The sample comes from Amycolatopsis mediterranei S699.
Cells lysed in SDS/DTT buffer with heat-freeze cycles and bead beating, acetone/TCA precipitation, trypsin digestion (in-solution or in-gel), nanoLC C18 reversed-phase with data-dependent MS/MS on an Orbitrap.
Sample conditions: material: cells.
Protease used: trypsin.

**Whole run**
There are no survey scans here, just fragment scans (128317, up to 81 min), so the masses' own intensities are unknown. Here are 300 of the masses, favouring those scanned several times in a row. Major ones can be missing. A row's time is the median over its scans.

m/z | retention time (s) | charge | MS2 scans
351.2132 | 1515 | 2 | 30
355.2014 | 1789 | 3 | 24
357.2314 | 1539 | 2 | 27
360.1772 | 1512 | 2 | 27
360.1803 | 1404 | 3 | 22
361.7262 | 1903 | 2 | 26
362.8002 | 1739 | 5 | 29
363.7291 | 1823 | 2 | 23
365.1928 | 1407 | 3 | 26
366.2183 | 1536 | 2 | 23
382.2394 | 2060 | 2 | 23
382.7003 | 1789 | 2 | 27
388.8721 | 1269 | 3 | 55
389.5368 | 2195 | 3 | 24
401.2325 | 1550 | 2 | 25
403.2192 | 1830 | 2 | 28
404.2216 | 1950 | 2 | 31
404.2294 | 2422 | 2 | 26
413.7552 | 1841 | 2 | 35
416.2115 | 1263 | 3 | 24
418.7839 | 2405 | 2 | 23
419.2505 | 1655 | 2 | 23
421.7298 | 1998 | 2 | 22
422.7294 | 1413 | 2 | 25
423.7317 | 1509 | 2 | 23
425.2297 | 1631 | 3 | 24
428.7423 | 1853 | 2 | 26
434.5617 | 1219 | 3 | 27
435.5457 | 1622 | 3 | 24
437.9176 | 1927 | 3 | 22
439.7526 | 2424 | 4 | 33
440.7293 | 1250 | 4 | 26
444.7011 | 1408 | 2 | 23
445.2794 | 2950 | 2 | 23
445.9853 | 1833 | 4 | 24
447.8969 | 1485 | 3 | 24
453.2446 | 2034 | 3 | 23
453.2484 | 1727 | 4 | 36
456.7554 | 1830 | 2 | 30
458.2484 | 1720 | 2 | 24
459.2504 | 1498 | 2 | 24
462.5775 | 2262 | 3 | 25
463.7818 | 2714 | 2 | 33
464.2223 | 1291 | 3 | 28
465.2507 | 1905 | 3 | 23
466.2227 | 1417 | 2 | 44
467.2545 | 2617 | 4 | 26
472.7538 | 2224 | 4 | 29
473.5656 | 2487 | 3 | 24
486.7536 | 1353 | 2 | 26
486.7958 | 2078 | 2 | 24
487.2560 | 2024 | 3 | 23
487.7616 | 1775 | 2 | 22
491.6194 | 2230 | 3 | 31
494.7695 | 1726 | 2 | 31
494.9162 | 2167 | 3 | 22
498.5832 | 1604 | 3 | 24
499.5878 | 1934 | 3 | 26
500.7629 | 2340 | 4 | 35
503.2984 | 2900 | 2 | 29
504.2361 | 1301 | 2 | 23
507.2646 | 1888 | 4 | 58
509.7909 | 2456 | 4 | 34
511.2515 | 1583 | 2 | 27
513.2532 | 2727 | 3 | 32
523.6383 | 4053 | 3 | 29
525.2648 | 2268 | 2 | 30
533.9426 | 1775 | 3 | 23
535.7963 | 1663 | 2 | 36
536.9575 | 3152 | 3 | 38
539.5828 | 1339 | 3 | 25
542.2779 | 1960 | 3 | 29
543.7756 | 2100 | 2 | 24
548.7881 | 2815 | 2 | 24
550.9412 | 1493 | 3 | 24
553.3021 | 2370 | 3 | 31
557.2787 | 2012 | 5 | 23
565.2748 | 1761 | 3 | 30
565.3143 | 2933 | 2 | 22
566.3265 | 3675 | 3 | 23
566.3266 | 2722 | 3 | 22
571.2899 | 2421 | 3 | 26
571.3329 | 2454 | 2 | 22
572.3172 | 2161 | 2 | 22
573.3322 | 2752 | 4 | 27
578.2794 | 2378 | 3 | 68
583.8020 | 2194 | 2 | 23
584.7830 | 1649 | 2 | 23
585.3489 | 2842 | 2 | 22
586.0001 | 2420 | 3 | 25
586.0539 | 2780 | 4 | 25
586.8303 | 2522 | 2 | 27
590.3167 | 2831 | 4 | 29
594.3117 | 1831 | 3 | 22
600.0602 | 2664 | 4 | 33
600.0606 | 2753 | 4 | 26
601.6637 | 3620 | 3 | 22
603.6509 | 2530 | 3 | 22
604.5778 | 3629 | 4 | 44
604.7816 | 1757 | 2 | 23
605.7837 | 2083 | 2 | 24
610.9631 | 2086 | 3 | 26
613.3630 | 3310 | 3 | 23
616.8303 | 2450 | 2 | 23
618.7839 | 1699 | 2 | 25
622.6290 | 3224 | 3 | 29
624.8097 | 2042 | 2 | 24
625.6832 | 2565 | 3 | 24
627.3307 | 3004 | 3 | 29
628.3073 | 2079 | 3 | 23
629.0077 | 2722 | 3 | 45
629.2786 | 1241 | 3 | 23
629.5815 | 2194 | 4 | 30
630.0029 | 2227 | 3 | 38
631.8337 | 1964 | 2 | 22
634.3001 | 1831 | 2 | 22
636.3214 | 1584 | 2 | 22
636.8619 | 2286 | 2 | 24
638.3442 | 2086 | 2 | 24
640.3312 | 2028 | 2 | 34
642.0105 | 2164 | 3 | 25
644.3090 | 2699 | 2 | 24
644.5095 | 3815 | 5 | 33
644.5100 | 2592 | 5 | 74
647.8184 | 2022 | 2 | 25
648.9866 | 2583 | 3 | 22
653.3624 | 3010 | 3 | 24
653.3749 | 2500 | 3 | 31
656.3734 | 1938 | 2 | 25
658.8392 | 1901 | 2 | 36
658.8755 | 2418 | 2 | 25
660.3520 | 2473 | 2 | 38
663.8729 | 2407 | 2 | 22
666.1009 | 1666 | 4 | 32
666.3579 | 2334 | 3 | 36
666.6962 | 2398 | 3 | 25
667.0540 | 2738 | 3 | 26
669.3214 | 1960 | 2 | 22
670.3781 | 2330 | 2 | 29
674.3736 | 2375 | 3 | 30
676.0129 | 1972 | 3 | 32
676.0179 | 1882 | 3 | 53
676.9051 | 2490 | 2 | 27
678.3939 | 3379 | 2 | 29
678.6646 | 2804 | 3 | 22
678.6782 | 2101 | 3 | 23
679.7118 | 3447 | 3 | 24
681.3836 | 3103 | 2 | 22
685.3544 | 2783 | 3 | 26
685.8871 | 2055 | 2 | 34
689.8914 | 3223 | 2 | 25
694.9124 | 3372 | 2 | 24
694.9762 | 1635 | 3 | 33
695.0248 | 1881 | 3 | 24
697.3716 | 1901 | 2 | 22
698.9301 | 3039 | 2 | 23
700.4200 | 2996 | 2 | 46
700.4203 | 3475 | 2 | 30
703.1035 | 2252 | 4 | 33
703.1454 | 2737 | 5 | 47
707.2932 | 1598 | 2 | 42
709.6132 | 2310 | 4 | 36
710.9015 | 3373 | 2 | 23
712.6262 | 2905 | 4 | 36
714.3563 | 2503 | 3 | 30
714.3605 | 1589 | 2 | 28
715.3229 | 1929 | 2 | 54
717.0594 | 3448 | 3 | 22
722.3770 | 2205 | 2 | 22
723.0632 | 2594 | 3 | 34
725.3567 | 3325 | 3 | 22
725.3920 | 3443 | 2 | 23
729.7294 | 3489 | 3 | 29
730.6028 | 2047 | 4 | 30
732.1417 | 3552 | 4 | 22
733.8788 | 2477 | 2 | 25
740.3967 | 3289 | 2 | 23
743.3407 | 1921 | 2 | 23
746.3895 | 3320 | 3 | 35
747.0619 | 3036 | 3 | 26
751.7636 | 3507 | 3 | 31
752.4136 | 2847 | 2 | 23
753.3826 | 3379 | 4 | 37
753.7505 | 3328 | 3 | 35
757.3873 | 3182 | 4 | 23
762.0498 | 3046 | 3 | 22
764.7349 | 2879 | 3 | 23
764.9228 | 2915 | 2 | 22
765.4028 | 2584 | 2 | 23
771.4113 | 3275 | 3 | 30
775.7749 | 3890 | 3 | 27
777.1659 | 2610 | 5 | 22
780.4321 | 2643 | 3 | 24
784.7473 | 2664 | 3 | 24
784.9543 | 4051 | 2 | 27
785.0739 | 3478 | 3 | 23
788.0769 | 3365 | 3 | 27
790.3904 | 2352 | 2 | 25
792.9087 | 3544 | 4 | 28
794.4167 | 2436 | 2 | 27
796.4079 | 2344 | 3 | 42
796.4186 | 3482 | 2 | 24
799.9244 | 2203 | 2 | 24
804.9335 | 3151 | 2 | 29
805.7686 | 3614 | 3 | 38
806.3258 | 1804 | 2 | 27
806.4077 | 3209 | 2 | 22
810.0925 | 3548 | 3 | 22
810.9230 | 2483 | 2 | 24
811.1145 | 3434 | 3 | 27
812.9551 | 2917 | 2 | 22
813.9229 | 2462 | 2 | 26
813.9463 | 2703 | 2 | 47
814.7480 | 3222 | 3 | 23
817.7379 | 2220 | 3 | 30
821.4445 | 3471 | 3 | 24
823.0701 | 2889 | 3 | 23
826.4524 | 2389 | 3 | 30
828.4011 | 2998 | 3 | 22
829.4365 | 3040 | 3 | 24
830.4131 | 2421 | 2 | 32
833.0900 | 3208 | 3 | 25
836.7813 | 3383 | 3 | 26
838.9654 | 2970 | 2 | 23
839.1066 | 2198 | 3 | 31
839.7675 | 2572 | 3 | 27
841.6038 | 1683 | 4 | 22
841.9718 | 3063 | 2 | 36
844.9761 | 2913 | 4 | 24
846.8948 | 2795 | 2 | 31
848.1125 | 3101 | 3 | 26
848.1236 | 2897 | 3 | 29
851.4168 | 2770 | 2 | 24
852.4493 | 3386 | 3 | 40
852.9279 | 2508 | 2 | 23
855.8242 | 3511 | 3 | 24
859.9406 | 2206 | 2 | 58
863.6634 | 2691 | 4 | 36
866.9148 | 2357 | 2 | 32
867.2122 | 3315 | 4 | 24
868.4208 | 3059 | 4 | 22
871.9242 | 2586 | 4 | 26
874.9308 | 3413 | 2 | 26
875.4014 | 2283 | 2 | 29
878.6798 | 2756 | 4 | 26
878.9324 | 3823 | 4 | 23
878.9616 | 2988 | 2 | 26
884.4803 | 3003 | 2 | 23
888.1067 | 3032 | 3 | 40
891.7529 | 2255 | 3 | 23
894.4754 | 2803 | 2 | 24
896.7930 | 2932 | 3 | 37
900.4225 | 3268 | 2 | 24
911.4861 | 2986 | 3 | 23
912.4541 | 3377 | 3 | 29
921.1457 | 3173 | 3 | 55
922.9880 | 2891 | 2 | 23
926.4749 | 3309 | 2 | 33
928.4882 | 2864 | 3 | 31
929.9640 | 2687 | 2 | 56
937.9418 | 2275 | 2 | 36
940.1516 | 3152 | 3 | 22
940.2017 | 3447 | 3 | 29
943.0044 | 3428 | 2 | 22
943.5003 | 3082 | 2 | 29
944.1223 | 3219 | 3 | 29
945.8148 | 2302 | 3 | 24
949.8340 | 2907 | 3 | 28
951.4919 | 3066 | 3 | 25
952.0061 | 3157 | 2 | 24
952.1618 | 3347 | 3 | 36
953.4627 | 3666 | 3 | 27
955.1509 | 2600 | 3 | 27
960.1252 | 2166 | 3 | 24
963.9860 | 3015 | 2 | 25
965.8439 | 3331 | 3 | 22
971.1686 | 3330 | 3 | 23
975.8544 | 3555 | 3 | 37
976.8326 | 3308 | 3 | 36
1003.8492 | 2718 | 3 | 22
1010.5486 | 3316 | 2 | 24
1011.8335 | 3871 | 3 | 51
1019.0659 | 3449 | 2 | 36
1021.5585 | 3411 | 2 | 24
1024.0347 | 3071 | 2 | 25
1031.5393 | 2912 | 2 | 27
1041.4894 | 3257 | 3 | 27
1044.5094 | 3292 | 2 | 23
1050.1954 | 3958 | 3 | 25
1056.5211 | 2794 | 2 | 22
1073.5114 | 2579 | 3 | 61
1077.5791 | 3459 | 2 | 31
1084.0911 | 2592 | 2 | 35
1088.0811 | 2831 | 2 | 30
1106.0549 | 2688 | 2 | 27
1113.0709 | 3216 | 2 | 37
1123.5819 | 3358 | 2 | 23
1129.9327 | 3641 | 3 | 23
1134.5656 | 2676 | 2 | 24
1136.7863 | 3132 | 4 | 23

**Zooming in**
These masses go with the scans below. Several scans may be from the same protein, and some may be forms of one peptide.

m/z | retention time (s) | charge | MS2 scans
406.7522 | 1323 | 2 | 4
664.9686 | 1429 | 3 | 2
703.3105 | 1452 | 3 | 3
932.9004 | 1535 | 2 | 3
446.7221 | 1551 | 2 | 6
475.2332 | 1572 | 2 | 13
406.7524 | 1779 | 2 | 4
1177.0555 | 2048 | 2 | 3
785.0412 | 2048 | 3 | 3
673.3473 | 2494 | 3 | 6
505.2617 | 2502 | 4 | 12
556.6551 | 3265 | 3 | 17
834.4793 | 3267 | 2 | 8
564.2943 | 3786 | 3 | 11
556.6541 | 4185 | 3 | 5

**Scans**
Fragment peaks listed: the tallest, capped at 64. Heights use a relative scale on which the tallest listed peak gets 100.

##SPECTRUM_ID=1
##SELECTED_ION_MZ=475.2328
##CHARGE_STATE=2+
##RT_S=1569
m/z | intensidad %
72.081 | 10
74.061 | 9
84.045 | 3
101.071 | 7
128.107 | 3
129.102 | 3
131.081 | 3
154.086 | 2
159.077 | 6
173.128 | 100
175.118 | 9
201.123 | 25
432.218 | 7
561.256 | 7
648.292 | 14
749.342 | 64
What each peak is:
- 175.12: y1
- 432.22: y3
- 561.26: y4
- 648.29: y5
- 749.34: y6
- 201.12: b2
- 74.06: a1
- 173.13: a2
- 72.08: Imm-V
- 84.05: Imm-E-H2O
Rank 1: TVTSEAE[+57.0215]R, 0.70; else none of these, 0.30
Protein: Large ribosomal subunit protein bL17 (rplQ, A0A9R0NRD0), if the peptide is right

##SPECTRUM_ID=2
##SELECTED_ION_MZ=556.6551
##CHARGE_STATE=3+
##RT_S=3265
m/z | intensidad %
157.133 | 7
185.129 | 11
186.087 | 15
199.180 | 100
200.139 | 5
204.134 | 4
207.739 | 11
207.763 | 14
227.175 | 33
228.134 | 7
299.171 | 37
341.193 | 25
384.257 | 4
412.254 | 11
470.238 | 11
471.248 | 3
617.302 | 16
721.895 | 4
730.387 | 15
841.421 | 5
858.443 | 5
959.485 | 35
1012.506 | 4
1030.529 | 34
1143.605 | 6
What each peak is:
- 204.13: y2
- 341.19: y3
- 470.24: y4
- 617.30: y5
- 730.39: y6
- 858.44: y7
- 959.49: y8
- 1030.53: y9
- 1143.61: y10
- 227.18: b2
- 841.42: y7-NH3
- 471.25: y8-H2O++
- 199.18: a2
- 157.13: int LA-CO
- 185.13: int LA
- 186.09: int AN
- 200.14: int NL-CO
- 228.13: int NL
- 299.17: int LAN
- 412.25: int ILAN
Rank 1: LILANLATQLFEHGK, 0.99
Protein: Large ribosomal subunit protein bL17 (rplQ, A0A9R0NRD0)

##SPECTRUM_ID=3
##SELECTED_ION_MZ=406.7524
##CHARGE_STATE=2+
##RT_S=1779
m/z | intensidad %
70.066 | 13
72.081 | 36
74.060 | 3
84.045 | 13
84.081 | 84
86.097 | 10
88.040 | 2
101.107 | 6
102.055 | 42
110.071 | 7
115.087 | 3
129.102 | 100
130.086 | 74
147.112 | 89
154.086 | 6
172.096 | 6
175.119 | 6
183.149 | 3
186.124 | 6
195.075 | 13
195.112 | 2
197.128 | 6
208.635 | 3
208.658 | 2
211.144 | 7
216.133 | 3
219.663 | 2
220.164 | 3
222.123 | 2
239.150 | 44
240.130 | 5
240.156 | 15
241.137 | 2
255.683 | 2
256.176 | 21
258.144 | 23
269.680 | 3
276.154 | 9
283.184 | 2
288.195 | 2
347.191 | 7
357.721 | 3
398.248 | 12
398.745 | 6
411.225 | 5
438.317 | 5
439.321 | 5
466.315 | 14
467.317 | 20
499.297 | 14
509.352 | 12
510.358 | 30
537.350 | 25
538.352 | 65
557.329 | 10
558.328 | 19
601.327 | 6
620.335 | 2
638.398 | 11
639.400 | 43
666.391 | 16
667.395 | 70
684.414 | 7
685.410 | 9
What each peak is:
- 147.11: y1
- 276.15: y2
- 347.19: y3
- 557.33: y5
- 256.18: b2
- 466.32: b4
- 537.35: b5
- 666.39: b6
- 129.10: y1-H2O
- 130.09: y1-NH3
- 258.14: y2-H2O
- 239.15: b2-NH3
- 438.32: a4
- 509.35: a5
- 638.40: a6
- 411.23: int PLAE
- 70.07: Imm-P
- 72.08: Imm-V
- 84.05: Imm-E-H2O
- 84.08: Imm-K-NH3
- 86.10: Imm-L/I
- 101.11: Imm-K
- 102.06: Imm-E
Rank 1: VRPLAEK, 0.60; else none of these, 0.40
Protein: Large ribosomal subunit protein bL17 (rplQ, A0A9R0NRD0), if the peptide is right

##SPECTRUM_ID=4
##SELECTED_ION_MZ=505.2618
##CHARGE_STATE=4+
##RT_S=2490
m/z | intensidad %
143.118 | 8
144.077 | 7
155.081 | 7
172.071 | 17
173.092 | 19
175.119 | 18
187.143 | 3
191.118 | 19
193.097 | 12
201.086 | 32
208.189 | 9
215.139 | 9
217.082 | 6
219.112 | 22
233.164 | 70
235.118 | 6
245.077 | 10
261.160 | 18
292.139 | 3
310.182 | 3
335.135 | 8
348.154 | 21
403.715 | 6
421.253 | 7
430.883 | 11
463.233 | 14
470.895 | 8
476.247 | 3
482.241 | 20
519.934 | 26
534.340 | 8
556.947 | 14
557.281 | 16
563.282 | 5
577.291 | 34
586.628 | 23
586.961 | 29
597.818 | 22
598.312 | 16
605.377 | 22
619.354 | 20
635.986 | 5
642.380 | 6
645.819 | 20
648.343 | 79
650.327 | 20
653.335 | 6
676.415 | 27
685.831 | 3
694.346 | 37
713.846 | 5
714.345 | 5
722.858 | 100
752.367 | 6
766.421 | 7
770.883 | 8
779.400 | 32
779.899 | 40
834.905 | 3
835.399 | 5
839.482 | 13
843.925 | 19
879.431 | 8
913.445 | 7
What each peak is:
- 175.12: y1
- 650.33: y6
- 403.72: y7++
- 577.29: y10++
- 645.82: y11++
- 430.88: y11+++
- 694.35: y12++
- 463.23: y12+++
- 722.86: y13++
- 482.24: y13+++
- 779.40: y14++
- 519.93: y14+++
- 843.93: y15++
- 879.43: y16++
- 586.63: y16+++
- 261.16: b2
- 685.83: y12-NH3++
- 713.85: y13-H2O++
- 714.35: y13-NH3++
- 770.88: y14-NH3++
- 835.40: y15-NH3++
- 913.45: b17-H2O++
- 233.16: a2
- 155.08: int GP
- 173.09: int AE-CO
- 191.12: int FA-CO
- 201.09: int AE
- 219.11: int FA
- 235.12: int PH
- 292.14: int GPH
- 348.15: int FAE
- 586.96: y16+++ isotope
- 779.90: y14++ isotope
Rank 1: LFAEIGPHFAERPGGYTR, 0.99
Protein: Large ribosomal subunit protein bL17 (rplQ, A0A9R0NRD0)

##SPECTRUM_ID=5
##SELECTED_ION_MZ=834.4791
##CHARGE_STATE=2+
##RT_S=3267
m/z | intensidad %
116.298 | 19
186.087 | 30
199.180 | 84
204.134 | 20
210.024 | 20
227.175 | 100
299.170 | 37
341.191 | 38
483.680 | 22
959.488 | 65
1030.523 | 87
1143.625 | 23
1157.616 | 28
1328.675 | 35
The same neutral mass as scan 2, at another charge and at about the same time. Recurring here: that scan's b2, y2, y3, y8, y9 and y10.
What each peak is:
- 204.13: y2
- 341.19: y3
- 959.49: y8
- 1030.52: y9
- 1143.63: y10
- 1328.68: y12
- 227.18: b2
- 199.18: a2
- 186.09: int AN
- 299.17: int LAN
Rank 1: LILANLATQLFEHGK, 0.99
Protein: Large ribosomal subunit protein bL17 (rplQ, A0A9R0NRD0)

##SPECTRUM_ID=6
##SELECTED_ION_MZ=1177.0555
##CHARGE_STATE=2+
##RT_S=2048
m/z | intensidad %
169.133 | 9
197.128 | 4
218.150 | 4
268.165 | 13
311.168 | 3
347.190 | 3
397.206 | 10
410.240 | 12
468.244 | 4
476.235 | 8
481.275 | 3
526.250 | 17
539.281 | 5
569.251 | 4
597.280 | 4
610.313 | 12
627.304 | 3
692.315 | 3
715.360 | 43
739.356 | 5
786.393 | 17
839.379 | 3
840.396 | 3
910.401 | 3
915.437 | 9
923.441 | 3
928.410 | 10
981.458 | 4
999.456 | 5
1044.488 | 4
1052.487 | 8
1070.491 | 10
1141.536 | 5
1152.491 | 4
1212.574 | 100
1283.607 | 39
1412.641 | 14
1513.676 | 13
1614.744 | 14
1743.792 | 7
What each peak is:
- 218.15: y2
- 347.19: y3
- 476.24: y4
- 715.36: y7
- 786.39: y8
- 915.44: y9
- 1044.49: y10
- 1212.57: y12
- 1283.61: y13
- 1412.64: y14
- 1513.68: y15
- 1614.74: y16
- 1743.79: y17
- 311.17: b4
- 410.24: b5
- 481.28: b6
- 610.31: b7
- 739.36: b8
- 840.40: b9
- 1070.49: b11
- 1141.54: b12
- 928.41: y18-NH3++
- 923.44: b10-H2O
- 1052.49: b11-H2O
- 169.13: int PV-CO
- 197.13: int PV
- 268.17: int APV
- 397.21: int PVAE
- 526.25: int PVAEE
- 569.25: int PAAEEA
Rank 1: AAAPVAEETTEAPAEEAPAAEEAK, 0.99
Protein: Large ribosomal subunit protein bL17 (rplQ, A0A9R0NRD0)

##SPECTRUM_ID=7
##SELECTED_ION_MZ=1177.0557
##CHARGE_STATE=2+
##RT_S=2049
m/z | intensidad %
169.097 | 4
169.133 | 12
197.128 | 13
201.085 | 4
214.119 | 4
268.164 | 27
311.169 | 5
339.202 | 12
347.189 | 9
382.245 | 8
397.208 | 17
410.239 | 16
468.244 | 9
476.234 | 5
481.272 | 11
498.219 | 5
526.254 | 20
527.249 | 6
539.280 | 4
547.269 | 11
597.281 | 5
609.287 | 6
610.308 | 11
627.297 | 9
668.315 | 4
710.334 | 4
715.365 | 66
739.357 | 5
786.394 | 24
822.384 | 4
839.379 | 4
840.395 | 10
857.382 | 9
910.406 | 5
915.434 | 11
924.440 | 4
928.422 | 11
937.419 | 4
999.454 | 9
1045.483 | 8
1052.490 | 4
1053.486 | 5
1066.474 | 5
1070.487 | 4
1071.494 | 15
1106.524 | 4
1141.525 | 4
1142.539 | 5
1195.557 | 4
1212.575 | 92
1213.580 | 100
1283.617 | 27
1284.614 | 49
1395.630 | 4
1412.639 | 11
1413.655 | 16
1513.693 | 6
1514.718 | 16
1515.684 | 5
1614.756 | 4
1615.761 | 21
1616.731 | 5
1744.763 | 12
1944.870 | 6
Same precursor as scan 6 and at about the same time. Recurring here: that scan's y7, y8, y9, y12, y13, y14, y15 and y16.
What each peak is:
- 347.19: y3
- 476.23: y4
- 547.27: y5
- 715.37: y7
- 786.39: y8
- 915.43: y9
- 1212.58: y12
- 1283.62: y13
- 1412.64: y14
- 1513.69: y15
- 1614.76: y16
- 214.12: b3
- 311.17: b4
- 410.24: b5
- 481.27: b6
- 610.31: b7
- 739.36: b8
- 840.40: b9
- 1070.49: b11
- 1141.53: b12
- 1195.56: y12-NH3
- 1395.63: y14-NH3
- 928.42: y18-NH3++
- 822.38: b9-H2O
- 1052.49: b11-H2O
- 382.25: a5
- 169.10: int AP
- 169.13: int PV-CO
- 197.13: int PV
- 201.09: int AE
- 268.16: int APV
- 339.20: int AAPV
- 397.21: int PVAE
- 498.22: int PAEEA
- 627.30: int PVAEET
- 1053.49: b11-H2O isotope
- 1213.58: y12 isotope
Rank 1: AAAPVAEETTEAPAEEAPAAEEAK, 0.99
Protein: Large ribosomal subunit protein bL17 (rplQ, A0A9R0NRD0)

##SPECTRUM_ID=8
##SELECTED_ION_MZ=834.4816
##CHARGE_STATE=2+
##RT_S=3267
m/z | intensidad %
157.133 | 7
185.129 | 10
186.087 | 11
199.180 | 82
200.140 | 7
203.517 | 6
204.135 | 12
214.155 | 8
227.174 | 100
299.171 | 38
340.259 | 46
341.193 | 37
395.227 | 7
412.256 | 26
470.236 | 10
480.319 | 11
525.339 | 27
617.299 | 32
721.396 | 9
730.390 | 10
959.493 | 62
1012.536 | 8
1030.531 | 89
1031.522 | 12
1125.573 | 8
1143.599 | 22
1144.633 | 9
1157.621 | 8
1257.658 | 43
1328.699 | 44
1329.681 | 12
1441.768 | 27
Same precursor as scan 5 and at about the same time. The peaks in common include scan 5's b2, y2, y3, y8, y9 and y12.
What each peak is:
- 204.14: y2
- 341.19: y3
- 470.24: y4
- 617.30: y5
- 730.39: y6
- 959.49: y8
- 1030.53: y9
- 1257.66: y11
- 1328.70: y12
- 1441.77: y13
- 721.40: y13++
- 227.17: b2
- 340.26: b3
- 525.34: b5
- 199.18: a2
- 157.13: int LA-CO
- 185.13: int LA
- 186.09: int AN
- 299.17: int LAN
- 412.26: int ILAN
Rank 1: LILANLATQLFEHGK, 0.99
Protein: Large ribosomal subunit protein bL17 (rplQ, A0A9R0NRD0)

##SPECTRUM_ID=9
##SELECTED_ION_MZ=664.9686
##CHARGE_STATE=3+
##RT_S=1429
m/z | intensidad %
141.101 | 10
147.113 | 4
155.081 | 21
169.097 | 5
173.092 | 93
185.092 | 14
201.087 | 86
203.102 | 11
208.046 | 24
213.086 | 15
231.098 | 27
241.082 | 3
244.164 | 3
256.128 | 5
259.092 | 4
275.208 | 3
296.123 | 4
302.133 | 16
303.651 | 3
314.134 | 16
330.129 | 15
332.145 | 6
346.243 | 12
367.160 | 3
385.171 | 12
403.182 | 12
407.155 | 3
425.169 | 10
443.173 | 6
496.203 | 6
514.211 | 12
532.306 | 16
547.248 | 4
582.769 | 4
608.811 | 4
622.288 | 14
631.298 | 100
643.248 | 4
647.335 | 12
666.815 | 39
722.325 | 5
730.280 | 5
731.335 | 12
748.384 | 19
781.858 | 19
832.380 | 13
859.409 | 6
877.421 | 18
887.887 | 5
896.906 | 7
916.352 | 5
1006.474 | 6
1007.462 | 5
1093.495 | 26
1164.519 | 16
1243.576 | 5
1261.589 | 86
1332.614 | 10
What each peak is:
- 147.11: y1
- 275.21: y2
- 346.24: y3
- 532.31: y5
- 647.34: y6
- 748.38: y7
- 877.42: y8
- 1006.47: y9
- 1093.50: y10
- 547.25: y10++
- 1164.52: y11
- 582.77: y11++
- 1261.59: y12
- 631.30: y12++
- 1332.61: y13
- 666.82: y13++
- 731.34: y14++
- 781.86: y15++
- 832.38: y16++
- 896.91: y17++
- 201.09: b2
- 330.13: b3
- 859.41: y8-H2O
- 1243.58: y12-H2O
- 622.29: y12-H2O++
- 722.33: y14-H2O++
- 887.89: y17-H2O++
- 514.21: b5-H2O
- 643.25: b6-H2O
- 173.09: a2
- 302.13: a3
- 141.10: int AP-CO
- 169.10: int AP
- 185.09: int TT-H2O
- 203.10: int TT
- 213.09: int ET-H2O
- 231.10: int ET
- 241.08: int EE-H2O
- 256.13: int PAS
- 259.09: int EE
- 314.13: int ETT-H2O
- 332.15: int ETT
- 385.17: int PASE
- 403.18: int TTEA
Rank 1: AEETTEAPASEETDADAKK, 0.99
Protein: Large ribosomal subunit protein bL17 (rplQ, A0A9R0NRD0)

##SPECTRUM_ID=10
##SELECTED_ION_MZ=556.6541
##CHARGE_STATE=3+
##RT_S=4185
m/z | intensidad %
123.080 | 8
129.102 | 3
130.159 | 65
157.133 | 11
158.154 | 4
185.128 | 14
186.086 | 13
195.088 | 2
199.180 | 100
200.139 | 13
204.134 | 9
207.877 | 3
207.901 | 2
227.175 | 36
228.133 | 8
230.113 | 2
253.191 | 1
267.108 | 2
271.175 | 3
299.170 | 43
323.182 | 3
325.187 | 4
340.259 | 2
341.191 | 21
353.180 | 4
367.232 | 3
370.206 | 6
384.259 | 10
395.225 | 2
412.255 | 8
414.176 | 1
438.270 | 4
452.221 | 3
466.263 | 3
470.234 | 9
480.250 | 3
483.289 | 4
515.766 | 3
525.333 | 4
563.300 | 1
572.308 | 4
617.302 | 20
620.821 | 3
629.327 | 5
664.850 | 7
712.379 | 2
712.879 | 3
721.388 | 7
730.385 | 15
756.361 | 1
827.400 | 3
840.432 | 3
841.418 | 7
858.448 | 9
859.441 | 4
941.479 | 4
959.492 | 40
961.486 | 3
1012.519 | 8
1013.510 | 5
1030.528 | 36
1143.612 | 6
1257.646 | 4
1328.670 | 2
The same precursor as scan 2, but 15 min later. Recurring here: scan 2's y3, y4, y5, y6, y7, y8, y9 and y10.
What each peak is:
- 204.13: y2
- 341.19: y3
- 470.23: y4
- 617.30: y5
- 730.39: y6
- 858.45: y7
- 959.49: y8
- 480.25: y8++
- 1030.53: y9
- 515.77: y9++
- 1143.61: y10
- 572.31: y10++
- 1257.65: y11
- 629.33: y11++
- 664.85: y12++
- 721.39: y13++
- 227.18: b2
- 340.26: b3
- 525.33: b5
- 129.10: y1-H2O
- 323.18: y3-H2O
- 452.22: y4-H2O
- 712.38: y6-H2O
- 840.43: y7-H2O
- 841.42: y7-NH3
- 941.48: y8-H2O
- 1012.52: y9-H2O
- 1013.51: y9-NH3
- 563.30: y10-H2O++
- 620.82: y11-NH3++
- 712.88: y13-NH3++
- 199.18: a2
- 157.13: int LA-CO
- 185.13: int LA
- 186.09: int AN
- 195.09: int HG
- 200.14: int NL-CO
- 228.13: int NL
- 230.11: int TQ
- 267.11: int EH
- 299.17: int LAN
- 370.21: int ANLA
- 412.26: int ILAN
- 414.18: int FEH
Rank 1: LILANLATQLFEHGK, 0.99
Protein: Large ribosomal subunit protein bL17 (rplQ, A0A9R0NRD0)

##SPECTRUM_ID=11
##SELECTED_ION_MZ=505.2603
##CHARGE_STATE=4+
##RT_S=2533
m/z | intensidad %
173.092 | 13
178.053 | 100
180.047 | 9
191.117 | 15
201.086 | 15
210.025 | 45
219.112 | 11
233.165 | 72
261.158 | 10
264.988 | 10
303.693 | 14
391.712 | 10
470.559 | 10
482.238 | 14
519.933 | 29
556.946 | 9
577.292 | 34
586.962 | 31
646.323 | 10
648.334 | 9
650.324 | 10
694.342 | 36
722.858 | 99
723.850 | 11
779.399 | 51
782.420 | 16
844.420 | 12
Same precursor as scan 4. Recurring here: that scan's b2, y6, y10++, y12++, y13++, y13+++, y14++ and y14+++.
What each peak is:
- 650.32: y6
- 577.29: y10++
- 694.34: y12++
- 722.86: y13++
- 482.24: y13+++
- 779.40: y14++
- 519.93: y14+++
- 261.16: b2
- 233.17: a2
- 173.09: int AE-CO
- 191.12: int FA-CO
- 201.09: int AE
- 219.11: int FA
Rank 1: LFAEIGPHFAERPGGYTR, 0.90
Protein: Large ribosomal subunit protein bL17 (rplQ, A0A9R0NRD0)

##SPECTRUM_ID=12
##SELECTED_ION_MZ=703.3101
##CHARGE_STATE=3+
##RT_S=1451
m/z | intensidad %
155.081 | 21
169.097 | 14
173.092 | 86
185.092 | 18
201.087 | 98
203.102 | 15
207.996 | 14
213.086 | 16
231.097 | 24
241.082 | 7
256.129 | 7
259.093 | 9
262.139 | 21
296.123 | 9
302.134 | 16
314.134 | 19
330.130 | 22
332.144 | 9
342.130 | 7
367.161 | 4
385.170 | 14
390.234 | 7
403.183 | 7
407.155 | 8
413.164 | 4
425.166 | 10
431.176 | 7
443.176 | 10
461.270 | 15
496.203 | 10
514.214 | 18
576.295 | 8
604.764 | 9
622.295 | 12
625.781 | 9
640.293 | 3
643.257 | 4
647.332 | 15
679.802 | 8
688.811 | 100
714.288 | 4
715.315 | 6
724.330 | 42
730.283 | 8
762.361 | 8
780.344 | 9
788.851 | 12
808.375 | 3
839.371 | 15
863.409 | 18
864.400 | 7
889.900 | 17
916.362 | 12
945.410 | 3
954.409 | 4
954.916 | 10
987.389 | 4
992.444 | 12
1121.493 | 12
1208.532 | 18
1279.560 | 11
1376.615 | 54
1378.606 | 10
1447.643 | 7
Relative to scan 9, this peptide measures about 115.02 Da heavier. Recurring here: that scan's b2 and b3. Shifted by that mass: that scan's y1 to 262.14 (y2 here), y2 to 390.23 (y3 here), y3 to 461.27 (y4 here), y5 to 647.33 (y6 here), y6 to 762.36 (y7 here).
What each peak is:
- 262.14: y2
- 390.23: y3
- 461.27: y4
- 576.30: y5
- 647.33: y6
- 762.36: y7
- 863.41: y8
- 992.44: y9
- 1121.49: y10
- 1208.53: y11
- 604.76: y11++
- 1279.56: y12
- 1376.62: y13
- 688.81: y13++
- 1447.64: y14
- 724.33: y14++
- 788.85: y15++
- 839.37: y16++
- 889.90: y17++
- 954.41: y18++
- 201.09: b2
- 330.13: b3
- 431.18: b4
- 679.80: y13-H2O++
- 780.34: y15-NH3++
- 945.41: y18-H2O++
- 413.16: b4-H2O
- 514.21: b5-H2O
- 643.26: b6-H2O
- 714.29: b7-H2O
- 173.09: a2
- 302.13: a3
- 403.18: a4
- 169.10: int AP
- 185.09: int TT-H2O
- 203.10: int TT
- 213.09: int ET-H2O
- 231.10: int ET
- 241.08: int EE-H2O
- 256.13: int PAS
- 259.09: int EE
- 314.13: int ETT-H2O
- 332.14: int ETT
- 385.17: int PASE
Rank 1: AEETTEAPASEETDADAKKD, 0.99
Protein: Large ribosomal subunit protein bL17 (rplQ, A0A9R0NRD0)

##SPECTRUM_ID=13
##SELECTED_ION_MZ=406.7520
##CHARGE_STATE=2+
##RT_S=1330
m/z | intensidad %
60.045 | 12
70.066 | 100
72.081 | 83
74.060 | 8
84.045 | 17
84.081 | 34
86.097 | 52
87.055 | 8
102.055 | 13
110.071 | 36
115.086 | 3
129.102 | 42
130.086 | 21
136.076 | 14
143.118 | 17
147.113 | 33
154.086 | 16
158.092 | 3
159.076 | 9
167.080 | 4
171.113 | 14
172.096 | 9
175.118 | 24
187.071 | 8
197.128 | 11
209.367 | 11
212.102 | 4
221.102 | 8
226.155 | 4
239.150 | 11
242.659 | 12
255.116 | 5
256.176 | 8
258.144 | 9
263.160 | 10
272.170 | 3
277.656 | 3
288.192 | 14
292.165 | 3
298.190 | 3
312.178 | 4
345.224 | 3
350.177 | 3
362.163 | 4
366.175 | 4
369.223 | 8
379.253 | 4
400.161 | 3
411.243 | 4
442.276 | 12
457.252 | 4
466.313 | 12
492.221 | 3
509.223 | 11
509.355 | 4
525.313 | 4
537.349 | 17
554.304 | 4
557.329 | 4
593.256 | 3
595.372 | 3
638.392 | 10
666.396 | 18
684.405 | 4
What each peak is:
- 147.11: y1
- 557.33: y5
- 256.18: b2
- 466.31: b4
- 537.35: b5
- 666.40: b6
- 129.10: y1-H2O
- 130.09: y1-NH3
- 258.14: y2-H2O
- 239.15: b2-NH3
- 509.36: a5
- 70.07: Imm-P
- 72.08: Imm-V
- 84.05: Imm-E-H2O
- 84.08: Imm-K-NH3
- 86.10: Imm-L/I
- 102.06: Imm-E
Rank 1: VRPLAEK, 0.55; else none of these, 0.45
Protein: Large ribosomal subunit protein bL17 (rplQ, A0A9R0NRD0), if the peptide is right

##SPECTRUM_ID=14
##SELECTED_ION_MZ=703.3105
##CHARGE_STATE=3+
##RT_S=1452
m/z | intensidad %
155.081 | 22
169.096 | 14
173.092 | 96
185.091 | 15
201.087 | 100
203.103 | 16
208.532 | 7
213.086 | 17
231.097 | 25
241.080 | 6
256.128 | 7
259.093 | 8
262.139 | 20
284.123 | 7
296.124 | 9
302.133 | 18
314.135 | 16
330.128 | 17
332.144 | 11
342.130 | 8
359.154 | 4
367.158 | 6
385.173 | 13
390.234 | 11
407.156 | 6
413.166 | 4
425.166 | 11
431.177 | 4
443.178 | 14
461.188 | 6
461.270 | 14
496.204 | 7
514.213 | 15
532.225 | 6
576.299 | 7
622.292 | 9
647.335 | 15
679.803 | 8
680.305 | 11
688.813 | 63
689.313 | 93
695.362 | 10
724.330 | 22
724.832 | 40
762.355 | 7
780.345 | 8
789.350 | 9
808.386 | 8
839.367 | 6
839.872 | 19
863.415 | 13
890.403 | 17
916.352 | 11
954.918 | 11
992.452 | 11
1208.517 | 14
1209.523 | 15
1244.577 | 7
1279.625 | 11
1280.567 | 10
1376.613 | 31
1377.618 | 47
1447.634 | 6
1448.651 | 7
Same precursor as scan 12 and at about the same time. The peaks in common include scan 12's y8, y9, y11, y13, y13++, y14, y14++ and y16++.
What each peak is:
- 262.14: y2
- 390.23: y3
- 461.27: y4
- 576.30: y5
- 647.34: y6
- 762.36: y7
- 863.42: y8
- 992.45: y9
- 1208.52: y11
- 1376.61: y13
- 688.81: y13++
- 1447.63: y14
- 724.33: y14++
- 839.37: y16++
- 201.09: b2
- 330.13: b3
- 431.18: b4
- 532.23: b5
- 679.80: y13-H2O++
- 680.31: y13-NH3++
- 780.35: y15-NH3++
- 413.17: b4-H2O
- 514.21: b5-H2O
- 173.09: a2
- 302.13: a3
- 169.10: int AP
- 185.09: int TT-H2O
- 203.10: int TT
- 213.09: int ET-H2O
- 231.10: int ET
- 241.08: int EE-H2O
- 256.13: int PAS
- 259.09: int EE
- 314.14: int ETT-H2O
- 332.14: int ETT
- 385.17: int PASE
- 461.19: int EETT
- 689.31: y13++ isotope
- 1209.52: y11 isotope
- 1377.62: y13 isotope
Rank 1: AEETTEAPASEETDADAKKD, 0.99
Protein: Large ribosomal subunit protein bL17 (rplQ, A0A9R0NRD0)

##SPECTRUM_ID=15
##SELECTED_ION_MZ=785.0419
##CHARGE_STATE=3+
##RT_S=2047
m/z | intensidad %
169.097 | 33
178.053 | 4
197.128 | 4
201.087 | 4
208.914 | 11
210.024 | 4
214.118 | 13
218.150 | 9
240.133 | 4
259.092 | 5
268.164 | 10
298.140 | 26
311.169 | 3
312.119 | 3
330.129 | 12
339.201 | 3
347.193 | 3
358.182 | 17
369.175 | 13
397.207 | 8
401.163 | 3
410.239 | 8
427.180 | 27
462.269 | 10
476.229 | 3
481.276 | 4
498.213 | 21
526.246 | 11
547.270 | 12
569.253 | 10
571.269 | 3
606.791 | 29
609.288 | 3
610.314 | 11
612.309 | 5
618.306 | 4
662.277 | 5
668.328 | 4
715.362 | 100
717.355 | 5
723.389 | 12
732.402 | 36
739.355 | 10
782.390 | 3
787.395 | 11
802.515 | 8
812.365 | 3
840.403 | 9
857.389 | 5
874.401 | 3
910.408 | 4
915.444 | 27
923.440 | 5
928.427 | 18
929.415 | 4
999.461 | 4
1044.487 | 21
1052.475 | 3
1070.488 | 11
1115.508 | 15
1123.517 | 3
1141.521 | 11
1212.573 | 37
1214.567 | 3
The same neutral mass as scan 7, at another charge and at about the same time. Recurring here: scan 7's b11, b12, y3, y4, y5, y7, y9 and y12.
What each peak is:
- 218.15: y2
- 347.19: y3
- 476.23: y4
- 547.27: y5
- 618.31: y6
- 715.36: y7
- 358.18: y7++
- 915.44: y9
- 1044.49: y10
- 1115.51: y11
- 1212.57: y12
- 606.79: y12++
- 214.12: b3
- 311.17: b4
- 410.24: b5
- 481.28: b6
- 610.31: b7
- 739.36: b8
- 840.40: b9
- 1070.49: b11
- 1141.52: b12
- 923.44: b10-H2O
- 1052.48: b11-H2O
- 1123.52: b12-H2O
- 169.10: int AP
- 197.13: int PV
- 201.09: int AE
- 240.13: int AAP
- 259.09: int EE
- 268.16: int APV
- 298.14: int EAP
- 312.12: int AEE-H2O
- 330.13: int AEE
- 339.20: int AAPV
- 369.18: int EAPA
- 397.21: int PVAE
- 401.16: int AEEA
- 427.18: int PAEE
- 498.21: int PAEEA
- 526.25: int PVAEE
- 569.25: int PAAEEA
Rank 1: AAAPVAEETTEAPAEEAPAAEEAK, 0.99
Protein: Large ribosomal subunit protein bL17 (rplQ, A0A9R0NRD0)

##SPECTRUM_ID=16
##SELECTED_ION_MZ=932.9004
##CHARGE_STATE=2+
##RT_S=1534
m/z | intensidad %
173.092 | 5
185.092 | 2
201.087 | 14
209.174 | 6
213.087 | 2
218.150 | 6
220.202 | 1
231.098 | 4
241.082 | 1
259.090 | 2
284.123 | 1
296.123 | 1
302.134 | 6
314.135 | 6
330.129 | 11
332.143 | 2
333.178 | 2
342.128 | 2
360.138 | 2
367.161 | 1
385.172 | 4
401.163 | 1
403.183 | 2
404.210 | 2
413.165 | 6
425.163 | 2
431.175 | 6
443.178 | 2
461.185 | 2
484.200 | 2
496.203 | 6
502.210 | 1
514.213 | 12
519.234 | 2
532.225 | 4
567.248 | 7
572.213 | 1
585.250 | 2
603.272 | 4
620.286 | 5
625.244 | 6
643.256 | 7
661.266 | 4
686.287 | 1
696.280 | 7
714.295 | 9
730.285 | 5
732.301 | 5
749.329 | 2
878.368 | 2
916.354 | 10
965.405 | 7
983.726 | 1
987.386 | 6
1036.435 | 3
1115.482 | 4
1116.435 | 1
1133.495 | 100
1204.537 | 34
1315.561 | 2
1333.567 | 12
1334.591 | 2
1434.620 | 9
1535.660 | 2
Compared with scan 9, this peptide measures about 128.10 Da lighter. Shared peaks include that scan's b2 and b3. Shifted by that mass: that scan's y3 to 218.15 (y2 here), y5 to 404.21 (y4 here), y6 to 519.23 (y5 here), y7 to 620.29 (y6 here), y8 to 749.33 (y7 here).
What each peak is:
- 218.15: y2
- 333.18: y3
- 404.21: y4
- 519.23: y5
- 620.29: y6
- 749.33: y7
- 878.37: y8
- 965.41: y9
- 1036.44: y10
- 1133.50: y11
- 567.25: y11++
- 1204.54: y12
- 1333.57: y13
- 1434.62: y14
- 1535.66: y15
- 201.09: b2
- 330.13: b3
- 431.18: b4
- 532.23: b5
- 661.27: b6
- 732.30: b7
- 502.21: y5-NH3
- 603.27: y6-NH3
- 1115.48: y11-H2O
- 1315.56: y13-H2O
- 413.17: b4-H2O
- 514.21: b5-H2O
- 643.26: b6-H2O
- 714.30: b7-H2O
- 173.09: a2
- 302.13: a3
- 403.18: a4
- 213.09: int ET-H2O
- 231.10: int ET
- 241.08: int EE-H2O
- 259.09: int EE
- 314.14: int ETT-H2O
- 332.14: int ETT
- 342.13: int EET-H2O
- 360.14: int EET
- 385.17: int PASE
- 461.19: int EETT
Rank 1: AEETTEAPASEETDADAK, 0.99
Protein: Large ribosomal subunit protein bL17 (rplQ, A0A9R0NRD0)

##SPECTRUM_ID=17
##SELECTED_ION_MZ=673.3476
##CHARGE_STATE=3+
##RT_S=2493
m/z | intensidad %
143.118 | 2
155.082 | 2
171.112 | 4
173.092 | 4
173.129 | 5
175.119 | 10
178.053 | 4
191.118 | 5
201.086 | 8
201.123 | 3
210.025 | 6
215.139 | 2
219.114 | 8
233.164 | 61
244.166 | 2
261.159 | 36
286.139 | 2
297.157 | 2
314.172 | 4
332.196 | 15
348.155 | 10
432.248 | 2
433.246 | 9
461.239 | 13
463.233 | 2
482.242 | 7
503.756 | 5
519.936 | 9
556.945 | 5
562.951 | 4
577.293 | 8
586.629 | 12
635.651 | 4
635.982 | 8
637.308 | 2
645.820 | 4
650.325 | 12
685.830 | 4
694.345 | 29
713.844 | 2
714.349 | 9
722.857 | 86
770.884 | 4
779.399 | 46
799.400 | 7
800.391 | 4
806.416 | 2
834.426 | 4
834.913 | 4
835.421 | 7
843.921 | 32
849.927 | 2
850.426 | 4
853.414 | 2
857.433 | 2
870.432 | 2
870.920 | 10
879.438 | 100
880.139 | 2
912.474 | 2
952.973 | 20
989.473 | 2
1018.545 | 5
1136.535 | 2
Same neutral mass as scan 4, at another charge and at about the same time. Recurring here: that scan's y10++, y11++, y12++, y13++, y14++, y15++, y16++ and y16+++.
What each peak is:
- 175.12: y1
- 650.33: y6
- 503.76: y9++
- 577.29: y10++
- 645.82: y11++
- 694.35: y12++
- 722.86: y13++
- 779.40: y14++
- 843.92: y15++
- 562.95: y15+++
- 879.44: y16++
- 586.63: y16+++
- 952.97: y17++
- 635.65: y17+++
- 261.16: b2
- 332.20: b3
- 461.24: b4
- 989.47: y9-NH3
- 637.31: y11-NH3++
- 685.83: y12-NH3++
- 714.35: y13-NH3++
- 770.88: y14-NH3++
- 834.91: y15-H2O++
- 870.43: y16-H2O++
- 870.92: y16-NH3++
- 233.16: a2
- 433.25: a4
- 143.12: int IG-CO
- 155.08: int GP
- 171.11: int IG
- 173.09: int AE-CO
- 191.12: int FA-CO
- 201.09: int AE
- 219.11: int FA
- 314.17: int AEI
- 348.16: int FAE
- 635.98: y17+++ isotope
- 835.42: y15-H2O++ isotope
Rank 1: LFAEIGPHFAERPGGYTR, 0.99
Protein: Large ribosomal subunit protein bL17 (rplQ, A0A9R0NRD0)

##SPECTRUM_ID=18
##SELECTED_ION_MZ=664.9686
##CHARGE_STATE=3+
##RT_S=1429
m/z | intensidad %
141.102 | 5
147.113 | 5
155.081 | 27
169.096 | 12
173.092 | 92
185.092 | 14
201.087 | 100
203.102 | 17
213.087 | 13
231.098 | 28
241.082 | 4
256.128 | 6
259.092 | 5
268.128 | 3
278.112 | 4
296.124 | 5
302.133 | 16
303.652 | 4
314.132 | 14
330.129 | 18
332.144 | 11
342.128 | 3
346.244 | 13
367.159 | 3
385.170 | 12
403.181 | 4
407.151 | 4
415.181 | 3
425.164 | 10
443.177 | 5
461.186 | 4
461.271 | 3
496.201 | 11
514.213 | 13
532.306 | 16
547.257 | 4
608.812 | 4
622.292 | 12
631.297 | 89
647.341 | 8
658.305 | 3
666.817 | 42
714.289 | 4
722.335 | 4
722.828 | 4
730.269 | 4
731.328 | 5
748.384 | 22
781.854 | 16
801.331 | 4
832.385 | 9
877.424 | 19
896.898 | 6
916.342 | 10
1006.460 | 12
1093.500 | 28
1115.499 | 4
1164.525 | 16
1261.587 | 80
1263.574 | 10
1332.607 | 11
The same precursor as scan 9 and at about the same time. The peaks in common include scan 9's y10++, y11, y12, y12++, y13++, y15++, y16++ and y17++.
What each peak is:
- 147.11: y1
- 346.24: y3
- 461.27: y4
- 532.31: y5
- 647.34: y6
- 748.38: y7
- 877.42: y8
- 1006.46: y9
- 1093.50: y10
- 547.26: y10++
- 1164.53: y11
- 1261.59: y12
- 631.30: y12++
- 666.82: y13++
- 781.85: y15++
- 832.39: y16++
- 896.90: y17++
- 201.09: b2
- 330.13: b3
- 622.29: y12-H2O++
- 658.31: y13-NH3++
- 722.34: y14-H2O++
- 722.83: y14-NH3++
- 514.21: b5-H2O
- 714.29: b7-H2O
- 173.09: a2
- 302.13: a3
- 141.10: int AP-CO
- 169.10: int AP
- 185.09: int TT-H2O
- 203.10: int TT
- 213.09: int ET-H2O
- 231.10: int ET
- 241.08: int EE-H2O
- 256.13: int PAS
- 259.09: int EE
- 314.13: int ETT-H2O
- 332.14: int ETT
- 385.17: int PASE
- 403.18: int TTEA
- 461.19: int EETT
Rank 1: AEETTEAPASEETDADAKK, 0.99
Protein: Large ribosomal subunit protein bL17 (rplQ, A0A9R0NRD0)

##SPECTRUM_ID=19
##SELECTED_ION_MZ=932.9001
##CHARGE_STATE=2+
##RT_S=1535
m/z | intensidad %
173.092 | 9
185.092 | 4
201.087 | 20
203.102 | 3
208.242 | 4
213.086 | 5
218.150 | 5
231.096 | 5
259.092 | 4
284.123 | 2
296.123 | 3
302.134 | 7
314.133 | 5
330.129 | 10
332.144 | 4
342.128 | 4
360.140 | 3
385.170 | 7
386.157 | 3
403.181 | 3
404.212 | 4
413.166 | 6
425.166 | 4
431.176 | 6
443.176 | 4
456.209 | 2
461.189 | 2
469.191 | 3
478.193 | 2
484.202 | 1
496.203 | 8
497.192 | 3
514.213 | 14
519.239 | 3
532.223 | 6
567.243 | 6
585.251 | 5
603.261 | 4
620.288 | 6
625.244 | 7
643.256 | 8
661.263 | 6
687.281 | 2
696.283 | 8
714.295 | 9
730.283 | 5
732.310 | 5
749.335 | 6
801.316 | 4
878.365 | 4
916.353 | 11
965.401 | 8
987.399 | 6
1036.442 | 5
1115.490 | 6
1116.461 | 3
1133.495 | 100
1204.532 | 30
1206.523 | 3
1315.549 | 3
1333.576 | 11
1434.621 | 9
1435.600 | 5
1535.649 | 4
The same precursor as scan 16 and at about the same time. The peaks in common include that scan's y9, y10, y11, y11++, y12, y13, y14 and y15.
What each peak is:
- 218.15: y2
- 404.21: y4
- 519.24: y5
- 620.29: y6
- 749.34: y7
- 878.37: y8
- 965.40: y9
- 1036.44: y10
- 1133.50: y11
- 567.24: y11++
- 1204.53: y12
- 1333.58: y13
- 1434.62: y14
- 1535.65: y15
- 201.09: b2
- 330.13: b3
- 431.18: b4
- 532.22: b5
- 661.26: b6
- 732.31: b7
- 1116.46: b11
- 603.26: y6-NH3
- 1115.49: y11-H2O
- 1315.55: y13-H2O
- 413.17: b4-H2O
- 514.21: b5-H2O
- 643.26: b6-H2O
- 714.30: b7-H2O
- 173.09: a2
- 302.13: a3
- 403.18: a4
- 185.09: int TT-H2O
- 203.10: int TT
- 213.09: int ET-H2O
- 231.10: int ET
- 259.09: int EE
- 314.13: int ETT-H2O
- 332.14: int ETT
- 342.13: int EET-H2O
- 360.14: int EET
- 385.17: int PASE
- 461.19: int EETT
Rank 1: AEETTEAPASEETDADAK, 0.99
Protein: Large ribosomal subunit protein bL17 (rplQ, A0A9R0NRD0)

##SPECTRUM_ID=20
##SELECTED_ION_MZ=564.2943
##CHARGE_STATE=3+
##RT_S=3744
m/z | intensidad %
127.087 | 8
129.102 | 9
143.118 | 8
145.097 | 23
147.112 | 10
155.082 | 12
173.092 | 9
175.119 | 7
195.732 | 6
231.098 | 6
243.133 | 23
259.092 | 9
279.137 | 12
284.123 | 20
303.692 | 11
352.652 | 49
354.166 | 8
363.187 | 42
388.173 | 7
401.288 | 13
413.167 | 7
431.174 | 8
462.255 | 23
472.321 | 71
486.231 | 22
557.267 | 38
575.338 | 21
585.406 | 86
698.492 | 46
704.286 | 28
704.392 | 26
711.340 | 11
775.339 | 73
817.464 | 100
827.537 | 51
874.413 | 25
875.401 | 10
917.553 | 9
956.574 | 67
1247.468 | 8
What each peak is:
- 147.11: y1
- 363.19: y3
- 462.26: y4
- 575.34: y5
- 817.46: y7
- 486.23: b5
- 557.27: b6
- 279.14: b6++
- 352.65: b7++
- 775.34: b8
- 388.17: b8++
- 874.41: b9
- 129.10: y1-H2O
- 173.09: y3-H2O++
- 284.12: b3-NH3
- 711.34: b8-CH4SO
- 243.13: int IE
Rank 1: KGDNAAM[+15.9949]AVIELVSEK, 0.99
Protein: Large ribosomal subunit protein bL17 (rplQ, A0A9R0NRD0)

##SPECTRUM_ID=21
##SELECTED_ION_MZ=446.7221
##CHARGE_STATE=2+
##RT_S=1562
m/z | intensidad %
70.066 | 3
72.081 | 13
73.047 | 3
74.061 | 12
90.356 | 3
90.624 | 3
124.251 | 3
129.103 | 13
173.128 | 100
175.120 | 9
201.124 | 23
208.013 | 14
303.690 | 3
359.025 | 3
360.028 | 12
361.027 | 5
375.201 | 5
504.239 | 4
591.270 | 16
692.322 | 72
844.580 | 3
What each peak is:
- 175.12: y1
- 375.20: y3
- 504.24: y4
- 591.27: y5
- 692.32: y6
- 201.12: b2
- 74.06: a1
- 173.13: a2
- 72.08: Imm-V
Rank 1: TVTSEAER, 0.99
Protein: Large ribosomal subunit protein bL17 (rplQ, A0A9R0NRD0)

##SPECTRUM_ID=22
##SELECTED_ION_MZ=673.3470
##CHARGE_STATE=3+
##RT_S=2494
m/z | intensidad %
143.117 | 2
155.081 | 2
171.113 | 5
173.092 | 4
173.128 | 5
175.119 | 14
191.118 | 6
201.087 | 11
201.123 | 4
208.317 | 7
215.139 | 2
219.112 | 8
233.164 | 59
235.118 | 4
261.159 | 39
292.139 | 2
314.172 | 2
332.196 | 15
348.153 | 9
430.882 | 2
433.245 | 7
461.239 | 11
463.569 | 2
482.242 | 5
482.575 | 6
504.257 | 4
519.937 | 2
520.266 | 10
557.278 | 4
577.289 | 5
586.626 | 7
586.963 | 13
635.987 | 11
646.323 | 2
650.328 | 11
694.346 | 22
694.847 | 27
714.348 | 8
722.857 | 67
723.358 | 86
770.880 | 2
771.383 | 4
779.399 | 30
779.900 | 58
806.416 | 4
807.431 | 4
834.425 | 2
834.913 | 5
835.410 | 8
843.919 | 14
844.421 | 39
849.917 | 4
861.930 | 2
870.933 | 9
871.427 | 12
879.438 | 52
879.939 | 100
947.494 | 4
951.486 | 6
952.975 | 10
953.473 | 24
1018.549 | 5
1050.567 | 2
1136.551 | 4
Same neutral mass as scan 4, in a different charge state and at about the same time. Recurring here: that scan's y6, y10++, y12++, y13++, y14++, y15++, y16++ and y16+++.
What each peak is:
- 175.12: y1
- 650.33: y6
- 577.29: y10++
- 694.35: y12++
- 722.86: y13++
- 779.40: y14++
- 843.92: y15++
- 879.44: y16++
- 586.63: y16+++
- 952.98: y17++
- 261.16: b2
- 332.20: b3
- 461.24: b4
- 1136.55: y10-NH3
- 714.35: y13-NH3++
- 770.88: y14-NH3++
- 834.91: y15-H2O++
- 835.41: y15-NH3++
- 870.93: y16-NH3++
- 233.16: a2
- 433.25: a4
- 143.12: int IG-CO
- 155.08: int GP
- 171.11: int IG
- 173.09: int AE-CO
- 191.12: int FA-CO
- 201.09: int AE
- 219.11: int FA
- 235.12: int PH
- 292.14: int GPH
- 314.17: int AEI
- 348.15: int FAE
- 504.26: int FAER
- 586.96: y16+++ isotope
- 694.85: y12++ isotope
- 723.36: y13++ isotope
- 771.38: y14-NH3++ isotope
- 871.43: y16-NH3++ isotope
- 879.94: y16++ isotope
Rank 1: LFAEIGPHFAERPGGYTR, 0.99
Protein: Large ribosomal subunit protein bL17 (rplQ, A0A9R0NRD0)

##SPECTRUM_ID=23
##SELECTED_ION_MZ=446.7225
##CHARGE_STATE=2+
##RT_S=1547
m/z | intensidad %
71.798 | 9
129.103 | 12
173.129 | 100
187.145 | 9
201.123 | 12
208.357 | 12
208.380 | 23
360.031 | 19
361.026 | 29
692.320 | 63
What each peak is:
- 692.32: y6
- 201.12: b2
- 173.13: a2
Rank 1: TVTSEAER, 0.60; else none of these, 0.40
Protein: Large ribosomal subunit protein bL17 (rplQ, A0A9R0NRD0), if the peptide is right

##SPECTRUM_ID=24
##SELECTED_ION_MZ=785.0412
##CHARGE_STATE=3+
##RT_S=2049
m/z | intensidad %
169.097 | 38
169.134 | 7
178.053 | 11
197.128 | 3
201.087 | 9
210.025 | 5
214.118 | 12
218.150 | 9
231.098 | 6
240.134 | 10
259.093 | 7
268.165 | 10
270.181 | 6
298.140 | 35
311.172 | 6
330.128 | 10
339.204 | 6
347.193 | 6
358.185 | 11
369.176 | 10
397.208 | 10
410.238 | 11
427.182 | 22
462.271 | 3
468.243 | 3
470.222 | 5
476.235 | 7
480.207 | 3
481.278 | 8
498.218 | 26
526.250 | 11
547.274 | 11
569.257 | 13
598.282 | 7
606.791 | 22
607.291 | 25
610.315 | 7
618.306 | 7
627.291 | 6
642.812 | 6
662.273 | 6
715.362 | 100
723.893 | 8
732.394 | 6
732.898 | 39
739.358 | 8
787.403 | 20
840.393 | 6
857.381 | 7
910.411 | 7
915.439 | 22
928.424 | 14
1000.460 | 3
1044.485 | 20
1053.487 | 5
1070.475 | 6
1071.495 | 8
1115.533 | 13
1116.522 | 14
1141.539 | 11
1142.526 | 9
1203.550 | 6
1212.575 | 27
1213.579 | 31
The same precursor as scan 15 and at about the same time. Shared peaks include scan 15's y6, y7, y7++, y9, y10, y11, y12 and y12++.
What each peak is:
- 218.15: y2
- 347.19: y3
- 476.24: y4
- 547.27: y5
- 618.31: y6
- 715.36: y7
- 358.19: y7++
- 915.44: y9
- 1044.49: y10
- 1115.53: y11
- 1212.58: y12
- 606.79: y12++
- 214.12: b3
- 311.17: b4
- 410.24: b5
- 481.28: b6
- 610.32: b7
- 739.36: b8
- 1141.54: b12
- 598.28: y12-NH3++
- 169.10: int AP
- 169.13: int PV-CO
- 197.13: int PV
- 201.09: int AE
- 231.10: int ET
- 240.13: int AAP
- 259.09: int EE
- 268.17: int APV
- 298.14: int EAP
- 330.13: int AEE
- 339.20: int AAPV
- 369.18: int EAPA
- 397.21: int PVAE
- 427.18: int PAEE
- 498.22: int PAEEA
- 526.25: int PVAEE
- 569.26: int PAAEEA
- 607.29: y12++ isotope
- 1213.58: y12 isotope
Rank 1: AAAPVAEETTEAPAEEAPAAEEAK, 0.99
Protein: Large ribosomal subunit protein bL17 (rplQ, A0A9R0NRD0)

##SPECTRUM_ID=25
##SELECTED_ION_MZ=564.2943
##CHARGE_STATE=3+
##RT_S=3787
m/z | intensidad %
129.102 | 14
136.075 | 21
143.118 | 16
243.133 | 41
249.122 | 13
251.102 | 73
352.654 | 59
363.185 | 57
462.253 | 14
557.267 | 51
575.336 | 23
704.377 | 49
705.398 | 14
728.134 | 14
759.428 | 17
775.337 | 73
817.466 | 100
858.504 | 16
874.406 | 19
The same precursor as scan 20. Recurring here: that scan's b6, b7++, b8, b9, y3, y4, y5 and y7.
What each peak is:
- 363.19: y3
- 462.25: y4
- 575.34: y5
- 704.38: y6
- 817.47: y7
- 557.27: b6
- 352.65: b7++
- 775.34: b8
- 874.41: b9
- 129.10: y1-H2O
- 243.13: int IE
Rank 1: KGDNAAM[+15.9949]AVIELVSEK, 0.99
Protein: Large ribosomal subunit protein bL17 (rplQ, A0A9R0NRD0)

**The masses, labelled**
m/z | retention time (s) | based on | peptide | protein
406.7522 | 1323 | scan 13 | VRPLAEK (uncertain) | rplQ, if the peptide is right
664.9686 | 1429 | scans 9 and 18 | AEETTEAPASEETDADAKK | rplQ
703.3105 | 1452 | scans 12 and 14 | AEETTEAPASEETDADAKKD | rplQ
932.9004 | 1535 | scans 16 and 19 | AEETTEAPASEETDADAK | rplQ
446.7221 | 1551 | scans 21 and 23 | TVTSEAER | rplQ
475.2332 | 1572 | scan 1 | TVTSEAE[+57.0215]R (uncertain) | rplQ, if the peptide is right
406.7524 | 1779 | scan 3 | VRPLAEK (uncertain) | rplQ, if the peptide is right
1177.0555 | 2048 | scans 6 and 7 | AAAPVAEETTEAPAEEAPAAEEAK | rplQ
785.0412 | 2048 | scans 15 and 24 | AAAPVAEETTEAPAEEAPAAEEAK | rplQ
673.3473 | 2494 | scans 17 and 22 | LFAEIGPHFAERPGGYTR | rplQ
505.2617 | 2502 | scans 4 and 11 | LFAEIGPHFAERPGGYTR | rplQ
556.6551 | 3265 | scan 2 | LILANLATQLFEHGK | rplQ
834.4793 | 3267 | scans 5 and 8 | LILANLATQLFEHGK | rplQ
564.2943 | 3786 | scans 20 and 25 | KGDNAAM[+15.9949]AVIELVSEK | rplQ
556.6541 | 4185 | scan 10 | LILANLATQLFEHGK | rplQ

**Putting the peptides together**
- Scans 2, 4, 5, 6, 7, 8, 9, 10, 11, 12, 14, 15, 16, 17, 18, 19, 20, 21, 22, 24 and 25: 8 peptides of Large ribosomal subunit protein bL17 (rplQ, A0A9R0NRD0). These scans cover residues 19-33, 79-96, 104-127 and 139-182 of its 182 residues. Scans 1, 3, 13 and 23 may belong here too.